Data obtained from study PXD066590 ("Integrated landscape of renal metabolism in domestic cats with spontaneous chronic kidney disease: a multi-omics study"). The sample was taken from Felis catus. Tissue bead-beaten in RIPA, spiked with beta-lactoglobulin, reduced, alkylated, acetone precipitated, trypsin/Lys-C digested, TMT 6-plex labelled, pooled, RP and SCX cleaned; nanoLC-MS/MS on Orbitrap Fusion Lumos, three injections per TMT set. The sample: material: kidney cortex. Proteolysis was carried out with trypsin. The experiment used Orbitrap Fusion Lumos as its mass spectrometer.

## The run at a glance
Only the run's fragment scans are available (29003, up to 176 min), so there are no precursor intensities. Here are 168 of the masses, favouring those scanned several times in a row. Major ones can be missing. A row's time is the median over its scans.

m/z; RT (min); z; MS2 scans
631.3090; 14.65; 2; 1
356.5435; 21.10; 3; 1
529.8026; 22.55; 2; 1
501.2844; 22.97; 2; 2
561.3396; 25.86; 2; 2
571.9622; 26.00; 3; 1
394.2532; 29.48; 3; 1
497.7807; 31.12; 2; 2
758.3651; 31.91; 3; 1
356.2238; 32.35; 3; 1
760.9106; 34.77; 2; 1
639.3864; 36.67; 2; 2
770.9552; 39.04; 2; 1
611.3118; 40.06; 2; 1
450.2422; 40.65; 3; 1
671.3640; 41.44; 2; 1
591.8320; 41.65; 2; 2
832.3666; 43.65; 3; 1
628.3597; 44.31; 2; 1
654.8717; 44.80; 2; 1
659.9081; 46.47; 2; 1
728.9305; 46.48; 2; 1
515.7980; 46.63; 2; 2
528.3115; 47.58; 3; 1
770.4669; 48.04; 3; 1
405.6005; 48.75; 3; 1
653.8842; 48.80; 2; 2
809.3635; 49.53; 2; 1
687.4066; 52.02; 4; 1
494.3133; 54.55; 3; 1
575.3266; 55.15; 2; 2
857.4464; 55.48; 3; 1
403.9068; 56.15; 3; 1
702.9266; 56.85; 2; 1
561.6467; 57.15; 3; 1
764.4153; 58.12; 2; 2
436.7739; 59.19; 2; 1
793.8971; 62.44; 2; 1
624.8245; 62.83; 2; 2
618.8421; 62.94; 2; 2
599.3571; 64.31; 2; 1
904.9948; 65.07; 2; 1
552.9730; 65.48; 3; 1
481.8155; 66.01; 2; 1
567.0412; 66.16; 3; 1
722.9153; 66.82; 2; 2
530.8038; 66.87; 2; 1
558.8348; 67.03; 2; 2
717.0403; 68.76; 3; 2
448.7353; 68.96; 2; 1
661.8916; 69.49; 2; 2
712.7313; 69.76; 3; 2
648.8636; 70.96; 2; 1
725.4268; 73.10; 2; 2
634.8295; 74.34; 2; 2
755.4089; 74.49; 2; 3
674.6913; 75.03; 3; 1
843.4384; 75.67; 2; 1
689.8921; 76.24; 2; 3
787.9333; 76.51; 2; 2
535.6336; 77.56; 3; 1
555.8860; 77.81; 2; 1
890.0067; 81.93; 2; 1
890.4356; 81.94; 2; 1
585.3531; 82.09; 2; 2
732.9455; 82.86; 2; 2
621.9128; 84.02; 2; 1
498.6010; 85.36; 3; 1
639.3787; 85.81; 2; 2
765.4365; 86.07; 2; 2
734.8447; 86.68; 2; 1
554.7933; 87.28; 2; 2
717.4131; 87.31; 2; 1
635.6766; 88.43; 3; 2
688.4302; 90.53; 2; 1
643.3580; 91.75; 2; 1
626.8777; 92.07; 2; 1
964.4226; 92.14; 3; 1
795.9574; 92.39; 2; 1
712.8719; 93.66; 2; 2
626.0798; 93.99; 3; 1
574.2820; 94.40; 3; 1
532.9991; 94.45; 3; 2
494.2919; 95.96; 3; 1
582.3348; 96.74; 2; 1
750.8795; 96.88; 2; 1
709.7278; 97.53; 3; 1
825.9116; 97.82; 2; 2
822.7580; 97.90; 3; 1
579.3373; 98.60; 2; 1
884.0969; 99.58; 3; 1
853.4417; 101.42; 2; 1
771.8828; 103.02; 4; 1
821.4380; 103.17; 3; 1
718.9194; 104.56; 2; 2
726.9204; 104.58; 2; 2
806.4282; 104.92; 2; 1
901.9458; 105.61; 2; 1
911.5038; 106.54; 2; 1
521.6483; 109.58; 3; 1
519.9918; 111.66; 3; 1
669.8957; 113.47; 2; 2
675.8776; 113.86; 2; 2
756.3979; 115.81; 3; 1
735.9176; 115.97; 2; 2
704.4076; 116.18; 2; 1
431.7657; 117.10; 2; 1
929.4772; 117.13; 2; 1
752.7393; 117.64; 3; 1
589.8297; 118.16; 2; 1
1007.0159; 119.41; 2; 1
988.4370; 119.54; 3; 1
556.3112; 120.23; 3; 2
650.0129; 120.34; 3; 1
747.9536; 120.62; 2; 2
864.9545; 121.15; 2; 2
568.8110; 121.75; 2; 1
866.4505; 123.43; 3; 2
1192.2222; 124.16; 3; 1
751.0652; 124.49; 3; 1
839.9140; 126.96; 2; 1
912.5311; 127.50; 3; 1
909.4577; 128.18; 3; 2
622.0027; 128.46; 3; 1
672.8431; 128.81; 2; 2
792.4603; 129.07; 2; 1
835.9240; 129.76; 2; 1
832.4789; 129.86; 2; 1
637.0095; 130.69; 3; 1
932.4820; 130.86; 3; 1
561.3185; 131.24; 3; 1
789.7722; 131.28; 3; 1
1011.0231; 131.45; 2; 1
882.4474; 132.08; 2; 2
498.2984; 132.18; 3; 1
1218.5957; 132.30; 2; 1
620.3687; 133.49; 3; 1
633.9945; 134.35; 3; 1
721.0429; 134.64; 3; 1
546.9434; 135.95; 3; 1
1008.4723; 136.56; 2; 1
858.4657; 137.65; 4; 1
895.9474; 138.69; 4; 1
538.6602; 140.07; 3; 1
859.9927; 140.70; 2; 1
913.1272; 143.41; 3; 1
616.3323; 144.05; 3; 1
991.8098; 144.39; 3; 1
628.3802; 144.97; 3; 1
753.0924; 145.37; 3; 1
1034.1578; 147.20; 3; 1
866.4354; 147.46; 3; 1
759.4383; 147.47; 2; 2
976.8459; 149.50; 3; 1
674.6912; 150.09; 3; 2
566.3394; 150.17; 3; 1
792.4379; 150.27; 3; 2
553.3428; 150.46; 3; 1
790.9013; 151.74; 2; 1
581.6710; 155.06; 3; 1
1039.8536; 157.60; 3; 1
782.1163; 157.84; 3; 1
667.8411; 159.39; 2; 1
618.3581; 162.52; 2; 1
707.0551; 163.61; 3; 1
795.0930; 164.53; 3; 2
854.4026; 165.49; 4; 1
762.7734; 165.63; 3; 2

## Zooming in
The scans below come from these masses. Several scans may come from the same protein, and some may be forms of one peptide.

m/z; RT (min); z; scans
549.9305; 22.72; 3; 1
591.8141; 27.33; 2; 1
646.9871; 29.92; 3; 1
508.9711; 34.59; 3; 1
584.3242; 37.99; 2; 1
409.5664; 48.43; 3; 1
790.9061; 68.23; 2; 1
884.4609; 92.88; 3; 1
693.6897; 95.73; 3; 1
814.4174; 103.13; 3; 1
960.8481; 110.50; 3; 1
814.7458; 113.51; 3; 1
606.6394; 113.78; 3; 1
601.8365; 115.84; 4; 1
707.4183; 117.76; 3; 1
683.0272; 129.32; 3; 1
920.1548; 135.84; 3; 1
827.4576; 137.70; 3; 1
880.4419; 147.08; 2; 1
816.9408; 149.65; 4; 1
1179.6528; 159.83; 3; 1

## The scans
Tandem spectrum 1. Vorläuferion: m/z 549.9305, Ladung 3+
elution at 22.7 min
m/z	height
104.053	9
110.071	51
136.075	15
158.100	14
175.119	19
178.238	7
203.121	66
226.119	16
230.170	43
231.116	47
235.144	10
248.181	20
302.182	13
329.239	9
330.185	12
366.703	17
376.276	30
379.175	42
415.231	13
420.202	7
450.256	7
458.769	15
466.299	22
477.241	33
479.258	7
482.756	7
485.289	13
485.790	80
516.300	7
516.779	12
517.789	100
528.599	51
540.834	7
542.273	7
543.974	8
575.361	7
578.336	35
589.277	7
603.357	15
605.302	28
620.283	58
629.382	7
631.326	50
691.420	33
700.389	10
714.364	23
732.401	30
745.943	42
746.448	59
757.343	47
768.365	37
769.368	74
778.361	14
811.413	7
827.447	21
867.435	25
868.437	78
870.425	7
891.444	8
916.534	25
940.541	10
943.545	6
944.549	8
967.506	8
Fragment matches: M immonium (104.053), H immonium (110.071), y1 (175.119), tag ion (230.170), y6++ (379.175), y3 (420.202), b3 (516.300), precursor-CH4SO+++ (528.599), y5 (620.283), b4 (631.326), b5-CH4SO (714.364), y6 (757.343), b5 (778.361), b6-CH4SO (827.447), y7 (870.425), b6 (891.444)
Leading candidate: [+229.1629]-TANDM[+15.9949]IHAENMR
Est. probability: 99%
Protein: FERM domain-containing protein (MSN, A0ABI7X2K5)

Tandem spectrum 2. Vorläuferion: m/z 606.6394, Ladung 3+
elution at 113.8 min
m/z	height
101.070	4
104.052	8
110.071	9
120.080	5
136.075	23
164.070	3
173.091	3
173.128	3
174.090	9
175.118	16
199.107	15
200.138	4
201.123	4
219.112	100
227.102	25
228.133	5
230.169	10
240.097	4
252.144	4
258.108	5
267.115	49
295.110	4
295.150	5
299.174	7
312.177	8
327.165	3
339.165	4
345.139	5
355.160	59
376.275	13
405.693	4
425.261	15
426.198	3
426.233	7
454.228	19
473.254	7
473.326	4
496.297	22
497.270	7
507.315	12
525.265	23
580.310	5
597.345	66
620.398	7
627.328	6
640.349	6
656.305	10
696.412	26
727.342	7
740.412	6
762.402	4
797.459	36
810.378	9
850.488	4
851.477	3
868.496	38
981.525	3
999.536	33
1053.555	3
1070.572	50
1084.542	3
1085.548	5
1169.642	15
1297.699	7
Fragment matches: Q immonium (101.070), M immonium (104.052), H immonium (110.071), Y immonium (136.075), internal AT (173.091), internal TV-CO (173.128), y1 (175.118), internal PE-CO (199.107), internal QV-CO (200.138), internal TV (201.123), internal PE (227.102), internal QV (228.133), internal EQ-H2O (240.097), internal EQ (258.108), a2 (267.115), b2 (295.110), y2-NH3 (295.150), y5++ (299.174), y2 (312.177), internal PEQ (355.160), y3 (425.261), internal PEQV (454.228), y4 (496.297), internal PEQVA (525.265), y5 (597.345), y12-H2O++ (640.349), internal PEQVAM (656.305), y6 (696.412), y14++ (762.402), y7 (797.459), y8-H2O (850.488), y8-NH3 (851.477), y8 (868.496), y9-H2O (981.525), y9 (999.536), y10-NH3 (1053.555), y10 (1070.572), y11 (1169.642), y12 (1297.699)
Leading candidate: YMPEQVAMATVTALHR
Est. probability: 99%
Protein: Fructose-bisphosphate aldolase (ALDOB, A0ABI7WN22)

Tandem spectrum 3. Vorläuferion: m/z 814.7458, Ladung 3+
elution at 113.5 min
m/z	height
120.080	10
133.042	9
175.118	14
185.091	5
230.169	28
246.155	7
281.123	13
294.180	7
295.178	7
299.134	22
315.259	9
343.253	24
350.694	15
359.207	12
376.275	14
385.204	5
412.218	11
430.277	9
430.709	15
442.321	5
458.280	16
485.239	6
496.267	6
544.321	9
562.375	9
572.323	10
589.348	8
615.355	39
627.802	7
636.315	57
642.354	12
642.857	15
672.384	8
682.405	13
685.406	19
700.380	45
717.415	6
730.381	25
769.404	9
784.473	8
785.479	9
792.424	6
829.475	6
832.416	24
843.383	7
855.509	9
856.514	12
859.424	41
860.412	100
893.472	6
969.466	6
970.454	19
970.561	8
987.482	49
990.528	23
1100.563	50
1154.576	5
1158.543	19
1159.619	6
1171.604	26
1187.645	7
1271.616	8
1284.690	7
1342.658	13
Fragment matches: C(cam) immonium (133.042), y1 (175.118), internal PS (185.091), tag ion (230.169), y2 (246.155), internal PSN-H2O (281.123), internal PSN (299.134), a1 (315.259), b1 (343.253), internal PSNL (412.218), y4 (430.277), b2 (458.280), y9-H2O++ (485.239), y5 (544.321), b3 (572.323), y6 (615.355), a4 (672.384), b4 (700.380), y7 (730.381), a5 (832.416), b5-NH3 (843.383), y8 (859.424), b5 (860.412), y9-H2O (969.466), y9-NH3 (970.454), y9 (987.482), y10 (1100.563), y11-NH3 (1154.576), b8 (1158.543), y11 (1171.604), b9 (1271.616), y12 (1284.690), b10 (1342.658)
Leading candidate: [+229.1629]-IDNQC[+57.0215]PSNLAIQEN[+0.9840]ANALAR
Est. probability: 99%
Protein: Fructose-bisphosphate aldolase (ALDOB, A0ABI7WN22)

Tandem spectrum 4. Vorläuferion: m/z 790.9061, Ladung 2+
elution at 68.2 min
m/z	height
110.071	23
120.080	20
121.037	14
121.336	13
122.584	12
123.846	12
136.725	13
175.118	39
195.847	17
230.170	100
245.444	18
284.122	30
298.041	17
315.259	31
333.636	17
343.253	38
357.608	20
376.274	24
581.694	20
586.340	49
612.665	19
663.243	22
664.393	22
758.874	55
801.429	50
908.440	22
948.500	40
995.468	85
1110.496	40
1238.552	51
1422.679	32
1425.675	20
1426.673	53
Fragment matches: F immonium (120.080), y1 (175.118), tag ion (230.170), a1 (315.259), b1 (343.253), b3 (586.340), b6 (801.429), y8 (908.440), b7 (948.500), y9 (995.468), y10 (1110.496), y11 (1238.552)
Leading candidate: [+229.1629]-LQDSGAFQC[+57.0215]VAR
Est. probability: 99%
Protein: Protein tyrosine kinase 7 (inactive) (PTK7, A0ABI8AJ83)

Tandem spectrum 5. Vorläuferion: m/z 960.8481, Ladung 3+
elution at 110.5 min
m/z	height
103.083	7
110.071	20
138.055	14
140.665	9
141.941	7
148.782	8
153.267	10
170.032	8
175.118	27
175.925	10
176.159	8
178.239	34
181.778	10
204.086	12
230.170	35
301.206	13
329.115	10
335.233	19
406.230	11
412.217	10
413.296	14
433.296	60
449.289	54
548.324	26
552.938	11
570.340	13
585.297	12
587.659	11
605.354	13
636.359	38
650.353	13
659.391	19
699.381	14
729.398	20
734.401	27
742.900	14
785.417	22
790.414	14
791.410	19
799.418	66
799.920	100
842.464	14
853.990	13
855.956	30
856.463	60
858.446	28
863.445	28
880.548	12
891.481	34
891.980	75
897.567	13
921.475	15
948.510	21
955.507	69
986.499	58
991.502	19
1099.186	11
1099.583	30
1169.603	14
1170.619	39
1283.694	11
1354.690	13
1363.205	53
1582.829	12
Fragment matches: y1 (175.118), tag ion (230.170), b1 (301.206), b4++ (335.233), internal PSNL (412.217), b6++ (449.289), b8++ (570.340), b9++ (650.353), y13++ (699.381), y7 (729.398), y14++ (742.900), b12-H2O++ (790.414), y15++ (791.410), b12++ (799.418), b12++ isotope (799.920), b13++ (855.956), b13++ isotope (856.463), y8 (858.446), b6-NH3 (880.548), b14++ (891.481), b6 (897.567), y9 (986.499), y10 (1099.583), y11 (1170.619), y12 (1283.694)
Leading candidate: [+229.1629]-AVLRIDNQC[+57.0215]PSNLAIQENANALAR
Est. probability: 99%
Protein: Fructose-bisphosphate aldolase (ALDOB, A0ABI7WN22)

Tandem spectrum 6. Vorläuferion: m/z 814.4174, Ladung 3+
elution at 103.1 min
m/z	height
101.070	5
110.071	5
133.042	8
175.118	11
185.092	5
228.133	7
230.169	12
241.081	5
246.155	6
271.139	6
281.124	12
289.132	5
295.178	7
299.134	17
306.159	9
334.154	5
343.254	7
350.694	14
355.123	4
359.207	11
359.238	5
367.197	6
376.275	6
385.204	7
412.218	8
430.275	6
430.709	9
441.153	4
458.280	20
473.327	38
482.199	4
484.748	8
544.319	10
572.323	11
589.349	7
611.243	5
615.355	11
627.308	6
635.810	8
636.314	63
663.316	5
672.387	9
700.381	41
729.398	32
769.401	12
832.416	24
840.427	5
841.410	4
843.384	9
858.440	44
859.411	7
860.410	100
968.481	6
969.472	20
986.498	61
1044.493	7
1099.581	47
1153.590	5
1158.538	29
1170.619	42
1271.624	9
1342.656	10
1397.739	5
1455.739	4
Against scan 3, the neutral mass is about 0.99 Da lighter. Shared peaks include scan 3's b8, b9, b10, y1, y2, y4, y5 and y6. Moved by the same mass: scan 3's y7 to 729.398, y8 to 858.440, y9 to 986.498, y10 to 1099.581, y11 to 1170.619.
Fragment matches: Q immonium (101.070), C(cam) immonium (133.042), y1 (175.118), internal PS (185.092), internal NL (228.133), tag ion (230.169), y2 (246.155), internal PSN-H2O (281.124), internal PSN (299.134), b1 (343.254), y3 (359.238), internal PSNL (412.218), y4 (430.275), b2 (458.280), y9-H2O++ (484.748), y5 (544.319), b3 (572.323), y6 (615.355), a4 (672.387), b4 (700.381), y7 (729.398), a5 (832.416), y8-H2O (840.427), y8-NH3 (841.410), b5-NH3 (843.384), y8 (858.440), b5 (860.410), y9-H2O (968.481), y9-NH3 (969.472), y9 (986.498), b7 (1044.493), y10 (1099.581), y11-NH3 (1153.590), b8 (1158.538), y11 (1170.619), b9 (1271.624), b10 (1342.656), y13 (1397.739), b11 (1455.739)
Leading candidate: [+229.1629]-IDNQC[+57.0215]PSNLAIQENANALAR
Est. probability: 99%
Protein: Fructose-bisphosphate aldolase (ALDOB, A0ABI7WN22)

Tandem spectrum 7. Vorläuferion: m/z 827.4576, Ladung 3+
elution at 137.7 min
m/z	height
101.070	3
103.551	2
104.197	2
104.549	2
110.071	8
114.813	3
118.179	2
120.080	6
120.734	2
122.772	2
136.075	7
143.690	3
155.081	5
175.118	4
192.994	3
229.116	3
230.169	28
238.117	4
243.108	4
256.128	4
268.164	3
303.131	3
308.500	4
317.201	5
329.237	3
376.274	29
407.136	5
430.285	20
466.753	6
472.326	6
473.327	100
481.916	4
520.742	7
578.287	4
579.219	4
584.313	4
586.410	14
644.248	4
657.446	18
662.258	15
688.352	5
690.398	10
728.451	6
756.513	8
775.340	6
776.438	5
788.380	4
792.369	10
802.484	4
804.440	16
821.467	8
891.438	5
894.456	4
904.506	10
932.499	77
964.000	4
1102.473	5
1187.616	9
Fragment matches: Q immonium (101.070), Y immonium (136.075), internal PG (155.081), tag ion (230.169), internal PGT-H2O (238.117), internal NQ (243.108), internal PGT (256.128), b1 (317.201), y1 (376.274), b2 (430.285), y2 (473.327), internal PGTC[+57.0215]Y (579.219), y3 (586.410), y4 (657.446), b4 (690.398), y5 (756.513), b5 (804.440), a6 (904.506), b6 (932.499), b9 (1187.616)
Leading candidate: [+229.1629]-SLPYNQPGTC[+57.0215]YTLVALPK[+229.1629]
Est. probability: 99%
Protein: Coatomer subunit gamma (COPG1, A0ABI7WWC1)

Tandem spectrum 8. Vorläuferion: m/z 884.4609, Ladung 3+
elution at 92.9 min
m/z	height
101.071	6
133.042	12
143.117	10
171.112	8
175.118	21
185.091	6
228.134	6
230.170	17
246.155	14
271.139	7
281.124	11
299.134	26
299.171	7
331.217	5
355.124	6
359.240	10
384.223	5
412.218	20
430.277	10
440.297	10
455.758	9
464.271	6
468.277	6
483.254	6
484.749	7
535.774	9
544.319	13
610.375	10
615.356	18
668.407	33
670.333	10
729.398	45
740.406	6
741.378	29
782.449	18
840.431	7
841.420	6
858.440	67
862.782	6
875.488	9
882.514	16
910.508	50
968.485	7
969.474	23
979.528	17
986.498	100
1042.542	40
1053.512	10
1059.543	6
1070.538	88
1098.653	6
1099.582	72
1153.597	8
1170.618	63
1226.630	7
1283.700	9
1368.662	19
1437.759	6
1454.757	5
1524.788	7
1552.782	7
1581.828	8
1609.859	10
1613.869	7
Compared with scan 5, the neutral mass is about 229.16 Da lighter. Recurring here: that scan's y1, y7, y8, y9, y10, y11 and y12. Moved by the same mass, divided by the ion's charge: scan 5's b6 to 668.407, b8++ to 455.758, b9++ to 535.774, b13++ to 741.378.
Fragment matches: Q immonium (101.071), C(cam) immonium (133.042), a2 (143.117), b2 (171.112), y1 (175.118), internal PS (185.091), internal NL (228.134), y2 (246.155), internal PSN-H2O (281.124), internal PSN (299.134), internal NLA (299.171), y3 (359.240), internal PSNL (412.218), y4 (430.277), b4 (440.297), b8++ (455.758), internal PSNLA (483.254), y9-H2O++ (484.749), b9++ (535.774), y5 (544.319), y6 (615.356), b6 (668.407), y7 (729.398), b13++ (741.378), b7 (782.449), y8-H2O (840.431), y8-NH3 (841.420), y8 (858.440), a8 (882.514), b8 (910.508), y9-H2O (968.485), y9-NH3 (969.474), y9 (986.498), a9 (1042.542), b9-NH3 (1053.512), b9 (1070.538), y10 (1099.582), y11-NH3 (1153.597), y11 (1170.618), y12 (1283.700), b12 (1368.662), a14 (1524.788), b14 (1552.782), y15 (1581.828)
Leading candidate: AVLRIDNQC[+57.0215]PSNLAIQENANALAR
Est. probability: 99%
Protein: Fructose-bisphosphate aldolase (ALDOB, A0ABI7WN22)

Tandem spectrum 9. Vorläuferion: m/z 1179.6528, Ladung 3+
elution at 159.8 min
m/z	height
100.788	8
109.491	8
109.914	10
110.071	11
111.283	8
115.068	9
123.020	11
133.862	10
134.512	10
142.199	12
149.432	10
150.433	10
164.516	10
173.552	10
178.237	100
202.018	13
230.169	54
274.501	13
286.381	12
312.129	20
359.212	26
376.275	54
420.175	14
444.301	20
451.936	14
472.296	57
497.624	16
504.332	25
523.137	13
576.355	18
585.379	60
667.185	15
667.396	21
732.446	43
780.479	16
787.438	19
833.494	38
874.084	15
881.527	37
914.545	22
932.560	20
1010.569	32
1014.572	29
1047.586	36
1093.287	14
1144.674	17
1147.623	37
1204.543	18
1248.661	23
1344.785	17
Fragment matches: H immonium (110.071), tag ion (230.169), b1 (359.212), y1 (376.275), a2 (444.301), b2 (472.296), y2 (504.332), b3 (585.379), y3 (667.396), b4 (732.446), y4 (780.479), b5 (833.494), y5 (881.527), b6-H2O (914.545), b6 (932.560), y6 (1010.569), b7 (1047.586), y7 (1147.623), b9 (1248.661)
Leading candidate: [+229.1629]-EILFTVDNSINQSIGGVILFHETLYQK[+229.1629]
Est. probability: 99%
Protein: Fructose-bisphosphate aldolase (ALDOB, A0ABI7WN22)

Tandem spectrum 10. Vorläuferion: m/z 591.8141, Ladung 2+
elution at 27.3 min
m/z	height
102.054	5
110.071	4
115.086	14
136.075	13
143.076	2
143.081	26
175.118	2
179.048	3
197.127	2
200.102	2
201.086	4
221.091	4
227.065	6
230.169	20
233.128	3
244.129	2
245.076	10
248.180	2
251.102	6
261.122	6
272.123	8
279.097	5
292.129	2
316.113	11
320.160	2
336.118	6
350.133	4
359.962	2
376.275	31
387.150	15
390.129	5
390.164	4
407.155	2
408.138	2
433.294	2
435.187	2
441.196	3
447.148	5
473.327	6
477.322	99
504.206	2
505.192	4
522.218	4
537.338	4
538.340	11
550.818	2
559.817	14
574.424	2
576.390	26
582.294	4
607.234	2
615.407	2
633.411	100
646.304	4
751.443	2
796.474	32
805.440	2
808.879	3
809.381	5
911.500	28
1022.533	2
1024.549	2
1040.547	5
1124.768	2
Fragment matches: E immonium (102.054), a2 (115.086), Y immonium (136.075), b2 (143.081), internal AE (201.086), internal YG (221.091), internal ED-H2O (227.065), tag ion (230.169), a3 (244.129), internal ED (245.076), internal DY-CO (251.102), b3 (272.123), internal DY (279.097), internal AED (316.113), internal YGV (320.160), internal DYG (336.118), y1 (376.275), b4 (387.150), internal EDY-H2O (390.129), internal EDY (408.138), internal DYGV (435.187), y2 (477.322), y3 (576.390), b6 (607.234), y4-H2O (615.407), y4 (633.411), y5 (796.474), y6 (911.500), y7-H2O (1022.533), y7 (1040.547)
Leading candidate: AAEDYGVTK[+229.1629]
Est. probability: 99%
Protein: Transgelin (TAGLN, A0ABI8ADB1)

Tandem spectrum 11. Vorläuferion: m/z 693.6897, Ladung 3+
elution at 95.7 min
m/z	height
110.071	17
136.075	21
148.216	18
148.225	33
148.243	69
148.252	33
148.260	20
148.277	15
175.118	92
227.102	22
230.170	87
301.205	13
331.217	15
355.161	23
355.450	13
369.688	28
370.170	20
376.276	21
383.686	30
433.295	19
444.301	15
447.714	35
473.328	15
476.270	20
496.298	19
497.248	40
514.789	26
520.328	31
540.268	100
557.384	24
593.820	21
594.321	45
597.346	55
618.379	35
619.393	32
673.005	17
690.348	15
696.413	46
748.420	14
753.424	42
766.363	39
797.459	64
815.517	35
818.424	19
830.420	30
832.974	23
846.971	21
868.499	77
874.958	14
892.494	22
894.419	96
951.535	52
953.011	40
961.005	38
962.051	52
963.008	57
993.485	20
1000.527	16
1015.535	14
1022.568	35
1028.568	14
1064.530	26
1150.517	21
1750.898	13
Against scan 2, the neutral mass is about 261.15 Da heavier. Recurring here: scan 2's y1, y4, y5, y6, y7 and y8.
Fragment matches: H immonium (110.071), Y immonium (136.075), y1 (175.118), tag ion (230.170), internal PEQ (355.161), b2-CH4SO (476.270), y4 (496.298), b2 (540.268), y5 (597.346), y6 (696.413), b4 (766.363), y7 (797.459), b5-CH4SO (830.420), y8 (868.499), b5 (894.419), y9-CH4SO (951.535), b6 (993.485), b7-CH4SO (1000.527), y9 (1015.535), y10-CH4SO (1022.568), b7 (1064.530)
Leading candidate: [+229.1629]-YM[+15.9949]PEQVAM[+15.9949]ATVTALHR
Est. probability: 99%
Protein: Fructose-bisphosphate aldolase (ALDOB, A0ABI7WN22)

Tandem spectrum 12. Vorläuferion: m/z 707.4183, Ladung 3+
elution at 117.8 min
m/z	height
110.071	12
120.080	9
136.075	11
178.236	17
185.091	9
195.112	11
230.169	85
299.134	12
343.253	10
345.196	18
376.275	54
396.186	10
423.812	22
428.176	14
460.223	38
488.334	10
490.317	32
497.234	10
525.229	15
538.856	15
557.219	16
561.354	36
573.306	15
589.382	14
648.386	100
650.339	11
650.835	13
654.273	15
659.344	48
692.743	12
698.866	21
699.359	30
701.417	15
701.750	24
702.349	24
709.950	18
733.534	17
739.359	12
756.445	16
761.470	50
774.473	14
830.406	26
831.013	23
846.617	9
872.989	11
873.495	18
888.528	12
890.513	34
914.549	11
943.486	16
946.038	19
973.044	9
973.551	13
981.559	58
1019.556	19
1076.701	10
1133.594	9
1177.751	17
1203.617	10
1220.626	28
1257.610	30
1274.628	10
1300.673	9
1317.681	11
Fragment matches: tag ion (230.169), b1 (345.196), y1 (376.275), y3++ (423.812), b2 (460.223), y4++ (488.334), y5++ (538.856), b3 (573.306), y6++ (589.382), precursor-H2O+++ (701.417), precursor-H2O+++ isotope (701.750), b4 (702.349), y8++ (709.950), y2 (733.534), y9++ (774.473), b5 (830.406), y10++ (831.013), y3 (846.617), b11++ (872.989), b11++ isotope (873.495), y11++ (888.528), b6 (943.486), y5 (1076.701), y6 (1177.751), b9-NH3 (1257.610), b9 (1274.628)
Leading candidate: [+229.1629]-DDLEQLTTEIK[+229.1629]K[+229.1629]
Est. probability: 99%
Protein: t-SNARE coiled-coil homology domain-containing protein (STX3, A0ABI8AQ71)

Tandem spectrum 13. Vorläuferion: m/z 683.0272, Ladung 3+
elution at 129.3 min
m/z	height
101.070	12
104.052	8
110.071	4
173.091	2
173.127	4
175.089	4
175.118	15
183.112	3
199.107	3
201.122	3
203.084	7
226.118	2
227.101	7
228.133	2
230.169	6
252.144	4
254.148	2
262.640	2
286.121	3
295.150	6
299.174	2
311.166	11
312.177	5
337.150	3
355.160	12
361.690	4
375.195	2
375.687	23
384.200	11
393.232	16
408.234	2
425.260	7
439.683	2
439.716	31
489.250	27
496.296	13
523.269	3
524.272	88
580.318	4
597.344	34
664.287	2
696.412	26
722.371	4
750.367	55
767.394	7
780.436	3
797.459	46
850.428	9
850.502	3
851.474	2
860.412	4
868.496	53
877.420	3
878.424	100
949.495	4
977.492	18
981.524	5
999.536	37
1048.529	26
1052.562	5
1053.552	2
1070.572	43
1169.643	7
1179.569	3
Relative to scan 2, the neutral mass is about 229.16 Da heavier. Recurring here: that scan's y5, y5++, y6, y7, y8, y9, y10 and y11. Shifted by that mass: scan 2's b2 to 524.272.
Fragment matches: Q immonium (101.070), M immonium (104.052), H immonium (110.071), internal AT (173.091), internal TV-CO (173.127), internal AM-CO (175.089), y1 (175.118), internal TV-H2O (183.112), internal PE-CO (199.107), internal TV (201.122), internal AM (203.084), internal PE (227.101), internal QV (228.133), tag ion (230.169), y2-NH3 (295.150), y5++ (299.174), y2 (312.177), internal PEQ-H2O (337.150), internal PEQ (355.160), b1 (393.232), y3-NH3 (408.234), y3 (425.260), y4 (496.296), b2 (524.272), y5-NH3 (580.318), y5 (597.344), y6 (696.412), a4 (722.371), b4 (750.367), y7-NH3 (780.436), y7 (797.459), a5 (850.428), y8-NH3 (851.474), b5-H2O (860.412), y8 (868.496), b5 (878.424), a6 (949.495), b6 (977.492), y9-H2O (981.524), y9 (999.536), b7 (1048.529), y10-H2O (1052.562), y10-NH3 (1053.552), y10 (1070.572), y11 (1169.643), b8 (1179.569)
Leading candidate: [+229.1629]-YMPEQVAMATVTALHR
Est. probability: 99%
Protein: Fructose-bisphosphate aldolase (ALDOB, A0ABI7WN22)

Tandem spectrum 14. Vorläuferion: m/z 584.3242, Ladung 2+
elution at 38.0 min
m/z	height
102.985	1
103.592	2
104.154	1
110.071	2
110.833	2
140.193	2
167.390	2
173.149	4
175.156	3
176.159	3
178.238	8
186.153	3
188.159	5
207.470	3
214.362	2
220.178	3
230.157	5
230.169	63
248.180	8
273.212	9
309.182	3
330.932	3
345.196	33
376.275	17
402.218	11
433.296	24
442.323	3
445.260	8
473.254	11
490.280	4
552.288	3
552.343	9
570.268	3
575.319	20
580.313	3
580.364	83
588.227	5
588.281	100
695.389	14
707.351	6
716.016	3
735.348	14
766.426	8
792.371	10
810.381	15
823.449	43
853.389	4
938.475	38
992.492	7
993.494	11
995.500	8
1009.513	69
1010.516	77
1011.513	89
Fragment matches: tag ion (230.169), b1 (345.196), y1 (376.275), b2 (402.218), y2 (433.296), a3 (445.260), b3 (473.254), b4-H2O (570.268), precursor-H2O++ (575.319), y3 (580.364), b4 (588.281), y4 (695.389), a5 (707.351), b5 (735.348), y5 (766.426), b6 (792.371), y6 (823.449)
Leading candidate: [+229.1629]-DGADFGK[+229.1629]
Est. probability: 99%
Protein: Fructose-bisphosphate aldolase (ALDOB, A0ABI7WN22)

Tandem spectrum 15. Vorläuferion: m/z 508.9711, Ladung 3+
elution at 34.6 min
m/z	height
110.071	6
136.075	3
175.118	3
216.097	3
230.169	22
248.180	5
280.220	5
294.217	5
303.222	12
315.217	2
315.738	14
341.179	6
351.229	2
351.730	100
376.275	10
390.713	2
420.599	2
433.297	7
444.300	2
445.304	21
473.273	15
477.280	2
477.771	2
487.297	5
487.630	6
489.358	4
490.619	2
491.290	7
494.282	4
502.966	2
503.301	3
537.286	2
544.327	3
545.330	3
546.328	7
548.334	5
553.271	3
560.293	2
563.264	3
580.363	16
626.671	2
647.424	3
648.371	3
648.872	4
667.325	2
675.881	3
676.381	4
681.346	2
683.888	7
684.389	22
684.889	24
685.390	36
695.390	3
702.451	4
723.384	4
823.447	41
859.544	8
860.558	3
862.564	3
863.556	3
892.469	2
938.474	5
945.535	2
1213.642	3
Against scan 14, the neutral mass is about 357.26 Da heavier. Shared peaks include scan 14's y1, y2, y3, y4 and y6. Moved by the same mass: scan 14's b1 to 702.451 (b2 here), b4 to 945.535 (b5 here).
Fragment matches: tag ion (230.169), b1++ (294.217), b2++ (351.730), y1 (376.275), y2 (433.297), b5++ (473.273), precursor-H2O+++ (502.966), precursor-H2O+++ isotope (503.301), y3 (580.363), y4 (695.390), b2 (702.451), y6 (823.447), y7 (938.474), b5 (945.535)
Leading candidate: [+229.1629]-K[+229.1629]DGADFGK[+229.1629]
Est. probability: 99%
Protein: Fructose-bisphosphate aldolase (ALDOB, A0ABI7WN22)

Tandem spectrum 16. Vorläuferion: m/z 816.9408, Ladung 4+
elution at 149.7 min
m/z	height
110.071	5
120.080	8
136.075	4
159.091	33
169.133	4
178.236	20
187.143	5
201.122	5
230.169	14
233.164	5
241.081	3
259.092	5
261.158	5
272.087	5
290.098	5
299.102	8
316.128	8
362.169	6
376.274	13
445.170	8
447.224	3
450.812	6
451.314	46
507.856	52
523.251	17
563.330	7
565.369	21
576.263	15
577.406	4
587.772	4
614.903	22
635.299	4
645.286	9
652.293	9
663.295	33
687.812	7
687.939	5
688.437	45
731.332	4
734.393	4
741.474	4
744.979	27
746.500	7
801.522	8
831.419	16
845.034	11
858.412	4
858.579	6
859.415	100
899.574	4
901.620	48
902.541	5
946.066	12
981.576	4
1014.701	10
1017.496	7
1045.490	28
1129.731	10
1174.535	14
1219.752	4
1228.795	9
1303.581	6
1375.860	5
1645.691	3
Fragment matches: F immonium (120.080), W immonium (159.091), internal SL (201.122), tag ion (230.169), internal LF-CO (233.164), internal EE-H2O (241.081), internal EE (259.092), internal LF (261.158), internal SDS-H2O (272.087), internal SDS (290.098), internal WE (316.128), internal FVD (362.169), y1 (376.274), internal WEE (445.170), b2 (447.224), y4++ (451.314), y5++ (507.856), y6++ (565.369), b3 (576.263), y7++ (614.903), a4 (635.299), b4-H2O (645.286), b4 (663.295), y8++ (688.437), y9++ (744.979), y10++ (801.522), a6 (831.419), y11++ (845.034), b6 (859.415), y4 (901.620), y12++ (902.541), y13++ (946.066), y14++ (981.576), y5 (1014.701), a7 (1017.496), b7 (1045.490), y6 (1129.731), b8 (1174.535), y7 (1228.795), b9 (1303.581), y8 (1375.860), b13-H2O (1645.691)
Leading candidate: [+229.1629]-C[+57.0215]GESPVWEEASDSLLFVDIPAK[+229.1629]K[+229.1629]
Est. probability: 99%
Protein: Regucalcin (RGN, A0ABI7W8U4)

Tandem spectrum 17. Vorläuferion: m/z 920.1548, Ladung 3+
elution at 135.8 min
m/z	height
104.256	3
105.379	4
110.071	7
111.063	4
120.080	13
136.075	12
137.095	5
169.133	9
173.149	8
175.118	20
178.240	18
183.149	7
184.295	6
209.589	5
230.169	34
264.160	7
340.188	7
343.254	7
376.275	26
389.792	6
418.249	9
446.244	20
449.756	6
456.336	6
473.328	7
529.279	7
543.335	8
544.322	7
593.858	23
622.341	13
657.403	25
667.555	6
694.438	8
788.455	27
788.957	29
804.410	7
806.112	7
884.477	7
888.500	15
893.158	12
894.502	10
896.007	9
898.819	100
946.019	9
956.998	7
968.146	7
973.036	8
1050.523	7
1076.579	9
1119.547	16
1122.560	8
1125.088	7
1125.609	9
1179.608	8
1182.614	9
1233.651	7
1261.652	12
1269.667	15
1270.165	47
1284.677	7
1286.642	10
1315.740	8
Fragment matches: F immonium (120.080), y1 (175.118), tag ion (230.169), a2 (418.249), b2 (446.244), b3-CH4SO (529.279), y5 (544.322), y9++ (593.858), y6 (657.403), y12++ (788.455), y12++ isotope (788.957), b5-CH4SO (804.410), precursor-CH4SO+++ (898.819), y15++ (946.019), b8-CH4SO (1119.547), y10 (1315.740)
Leading candidate: [+229.1629]-TDM[+15.9949]FQTVDLFEGK[+229.1629]DLAAVQR
Est. probability: 90%
Protein: Transgelin (TAGLN, A0ABI8ADB1)

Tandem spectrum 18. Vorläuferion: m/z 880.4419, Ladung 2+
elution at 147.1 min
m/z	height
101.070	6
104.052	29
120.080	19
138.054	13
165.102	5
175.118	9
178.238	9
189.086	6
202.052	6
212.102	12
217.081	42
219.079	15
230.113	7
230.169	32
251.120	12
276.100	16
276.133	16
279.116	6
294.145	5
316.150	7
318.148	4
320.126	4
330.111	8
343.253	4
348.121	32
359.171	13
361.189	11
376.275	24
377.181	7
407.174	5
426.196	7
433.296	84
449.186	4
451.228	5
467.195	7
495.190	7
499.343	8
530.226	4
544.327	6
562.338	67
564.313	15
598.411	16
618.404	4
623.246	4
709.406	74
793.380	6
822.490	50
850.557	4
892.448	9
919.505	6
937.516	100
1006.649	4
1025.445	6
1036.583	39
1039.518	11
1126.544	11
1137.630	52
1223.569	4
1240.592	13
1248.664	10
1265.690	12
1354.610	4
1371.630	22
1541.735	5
Fragment matches: Q immonium (101.070), M immonium (104.052), F immonium (120.080), a2 (189.086), internal QT-H2O (212.102), b2 (217.081), internal QT (230.113), tag ion (230.169), internal MF-CO (251.120), internal FQ (276.133), internal MF (279.116), internal TVD (316.150), a3 (320.126), b3-H2O (330.111), b3 (348.121), internal FQT-H2O (359.171), y1 (376.275), internal FQT (377.181), internal MFQ (407.174), y2 (433.296), a4 (467.195), b4 (495.190), y3-H2O (544.327), y3 (562.338), b5 (623.246), y4 (709.406), y5 (822.490), y6-H2O (919.505), y6 (937.516), y7 (1036.583), y8 (1137.630), y9-NH3 (1248.664), y9 (1265.690)
Leading candidate: TDMFQTVDLFEGK[+229.1629]
Est. probability: 99%
Protein: Transgelin (TAGLN, A0ABI8ADB1)

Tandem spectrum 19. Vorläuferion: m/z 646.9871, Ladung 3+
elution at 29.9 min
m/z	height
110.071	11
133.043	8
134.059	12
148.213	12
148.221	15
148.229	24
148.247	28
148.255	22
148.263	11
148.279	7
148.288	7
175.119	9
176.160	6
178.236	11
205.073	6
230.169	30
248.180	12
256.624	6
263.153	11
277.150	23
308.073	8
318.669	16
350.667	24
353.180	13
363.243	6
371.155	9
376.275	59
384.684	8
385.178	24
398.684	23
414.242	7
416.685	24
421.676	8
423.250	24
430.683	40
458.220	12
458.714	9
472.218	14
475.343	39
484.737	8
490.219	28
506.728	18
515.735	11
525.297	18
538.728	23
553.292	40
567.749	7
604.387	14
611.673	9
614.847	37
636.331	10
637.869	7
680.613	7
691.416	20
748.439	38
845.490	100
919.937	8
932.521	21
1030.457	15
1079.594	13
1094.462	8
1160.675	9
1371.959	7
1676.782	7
Fragment matches: H immonium (110.071), C(cam) immonium (133.043), tag ion (230.169), b3++ (277.150), internal M[+15.9949]C[+57.0215] (308.073), b4++ (350.667), internal PGSE (371.155), y1 (376.275), y6-H2O++ (414.242), b5-H2O++ (421.676), y6++ (423.250), b5++ (430.683), y2 (475.343), a3 (525.297), b7-H2O++ (538.728), b3 (553.292), y3 (604.387), b4-CH4SO (636.331), y4 (691.416), y5 (748.439), y6 (845.490), y7 (932.521), b7-CH4SO (1030.457), y8 (1079.594), b7 (1094.462)
Leading candidate: [+229.1629]-EGHM[+15.9949]C[+57.0215]FSPGSEVK[+229.1629]
Est. probability: 99%
Protein: Galectin (LGALS2, A0ABI7ZHP8)

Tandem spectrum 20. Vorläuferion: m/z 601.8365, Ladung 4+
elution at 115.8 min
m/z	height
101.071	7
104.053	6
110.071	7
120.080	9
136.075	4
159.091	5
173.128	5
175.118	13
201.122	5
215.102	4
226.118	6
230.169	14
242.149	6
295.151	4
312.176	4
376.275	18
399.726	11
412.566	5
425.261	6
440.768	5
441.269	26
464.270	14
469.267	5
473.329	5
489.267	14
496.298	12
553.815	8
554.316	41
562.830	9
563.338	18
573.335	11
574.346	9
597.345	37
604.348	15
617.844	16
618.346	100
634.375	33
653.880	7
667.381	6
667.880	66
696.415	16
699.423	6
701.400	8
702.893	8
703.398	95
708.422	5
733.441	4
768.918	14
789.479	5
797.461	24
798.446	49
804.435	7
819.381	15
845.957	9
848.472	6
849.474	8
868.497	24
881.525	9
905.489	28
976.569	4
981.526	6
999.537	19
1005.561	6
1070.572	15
Relative to scan 13, the neutral mass is about 357.26 Da heavier. Shared peaks include that scan's y3, y4, y5, y6, y7, y8, y9 and y10. Moved by the same mass: that scan's b2 to 881.525 (b3 here).
Fragment matches: Q immonium (101.071), M immonium (104.053), H immonium (110.071), Y immonium (136.075), internal TV-CO (173.128), y1 (175.118), internal TV (201.122), tag ion (230.169), y2-NH3 (295.151), y2 (312.176), y3 (425.261), b3++ (441.269), y4 (496.298), b5++ (554.316), y5 (597.345), b6++ (618.346), b7++ (667.880), y6 (696.415), b8++ (703.398), b9++ (768.918), y7 (797.461), b10++ (804.435), b11-H2O++ (845.957), y8 (868.497), b3 (881.525), y9-H2O (981.526), y9 (999.537), y10 (1070.572)
Leading candidate: [+229.1629]-K[+229.1629]YMPEQVAMATVTALHR
Est. probability: 99%
Protein: Fructose-bisphosphate aldolase (ALDOB, A0ABI7WN22)

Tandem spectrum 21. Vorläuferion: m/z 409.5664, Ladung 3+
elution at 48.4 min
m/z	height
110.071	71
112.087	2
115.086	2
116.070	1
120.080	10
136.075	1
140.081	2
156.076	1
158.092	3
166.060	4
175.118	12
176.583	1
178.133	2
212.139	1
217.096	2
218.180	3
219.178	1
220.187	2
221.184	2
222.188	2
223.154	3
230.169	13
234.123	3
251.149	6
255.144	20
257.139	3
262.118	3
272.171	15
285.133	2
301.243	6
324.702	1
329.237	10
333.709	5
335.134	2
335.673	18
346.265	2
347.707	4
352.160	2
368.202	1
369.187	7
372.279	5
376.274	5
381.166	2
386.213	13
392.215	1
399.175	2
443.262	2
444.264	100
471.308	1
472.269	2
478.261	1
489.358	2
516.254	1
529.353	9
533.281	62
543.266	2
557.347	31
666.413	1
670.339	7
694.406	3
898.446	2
Fragment matches: H immonium (110.071), R-NH3 immonium (112.087), F immonium (120.080), y1-NH3 (158.092), y1 (175.118), internal LH-CO (223.154), tag ion (230.169), internal FN-CO (234.123), internal LH (251.149), y2-NH3 (255.144), internal HF-CO (257.139), internal FN (262.118), y2 (272.171), internal HF (285.133), a1 (301.243), b1 (329.237), y5++ (335.673), b4++ (347.707), y3-H2O (368.202), y3-NH3 (369.187), y3 (386.213), y6++ (392.215), internal HFN (399.175), b2 (444.264), b6++ (478.261), y4-NH3 (516.254), a3 (529.353), y4 (533.281), b3 (557.347), a4 (666.413), y5 (670.339), b4 (694.406), y7 (898.446)
Leading candidate: [+229.1629]-VDLHFNPR
Est. probability: 99%
Protein: Galectin (LGALS2, A0ABI7ZHP8)

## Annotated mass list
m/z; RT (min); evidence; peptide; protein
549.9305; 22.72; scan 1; [+229.1629]-TANDM[+15.9949]IHAENMR; MSN
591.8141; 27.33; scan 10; AAEDYGVTK[+229.1629]; TAGLN
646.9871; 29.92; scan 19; [+229.1629]-EGHM[+15.9949]C[+57.0215]FSPGSEVK[+229.1629]; LGALS2
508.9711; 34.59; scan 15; [+229.1629]-K[+229.1629]DGADFGK[+229.1629]; ALDOB
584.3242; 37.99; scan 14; [+229.1629]-DGADFGK[+229.1629]; ALDOB
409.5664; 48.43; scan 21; [+229.1629]-VDLHFNPR; LGALS2
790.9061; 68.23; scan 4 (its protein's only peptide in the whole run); [+229.1629]-LQDSGAFQC[+57.0215]VAR; PTK7 (rests on one peptide)
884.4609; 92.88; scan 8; AVLRIDNQC[+57.0215]PSNLAIQENANALAR; ALDOB
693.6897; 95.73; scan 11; [+229.1629]-YM[+15.9949]PEQVAM[+15.9949]ATVTALHR; ALDOB
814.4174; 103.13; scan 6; [+229.1629]-IDNQC[+57.0215]PSNLAIQENANALAR; ALDOB
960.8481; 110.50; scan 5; [+229.1629]-AVLRIDNQC[+57.0215]PSNLAIQENANALAR; ALDOB
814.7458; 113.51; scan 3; [+229.1629]-IDNQC[+57.0215]PSNLAIQEN[+0.9840]ANALAR; ALDOB
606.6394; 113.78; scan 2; YMPEQVAMATVTALHR; ALDOB
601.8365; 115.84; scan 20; [+229.1629]-K[+229.1629]YMPEQVAMATVTALHR; ALDOB
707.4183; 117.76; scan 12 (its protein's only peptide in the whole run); [+229.1629]-DDLEQLTTEIK[+229.1629]K[+229.1629]; STX3 (rests on one peptide)
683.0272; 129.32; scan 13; [+229.1629]-YMPEQVAMATVTALHR; ALDOB
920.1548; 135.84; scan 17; [+229.1629]-TDM[+15.9949]FQTVDLFEGK[+229.1629]DLAAVQR; TAGLN
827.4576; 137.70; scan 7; [+229.1629]-SLPYNQPGTC[+57.0215]YTLVALPK[+229.1629]; COPG1
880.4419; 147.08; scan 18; TDMFQTVDLFEGK[+229.1629]; TAGLN
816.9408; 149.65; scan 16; [+229.1629]-C[+57.0215]GESPVWEEASDSLLFVDIPAK[+229.1629]K[+229.1629]; RGN
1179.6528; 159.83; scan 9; [+229.1629]-EILFTVDNSINQSIGGVILFHETLYQK[+229.1629]; ALDOB

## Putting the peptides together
- Scans 2, 3, 5, 6, 8, 9, 11, 13, 14, 15 and 20: 7 peptides of Fructose-bisphosphate aldolase (ALDOB, A0ABI7WN22). These scans cover residues 89-115, 168-175, 178-201 and 271-287 of its 392 residues.
- Scans 10, 17 and 18: 3 peptides of Transgelin (TAGLN, A0ABI8ADB1). These scans cover residues 129-157 of its 230 residues.
- Scans 19 and 21: 2 peptides of Galectin (LGALS2, A0ABI7ZHP8). These scans cover residues 74-81 and 102-114 of its 162 residues.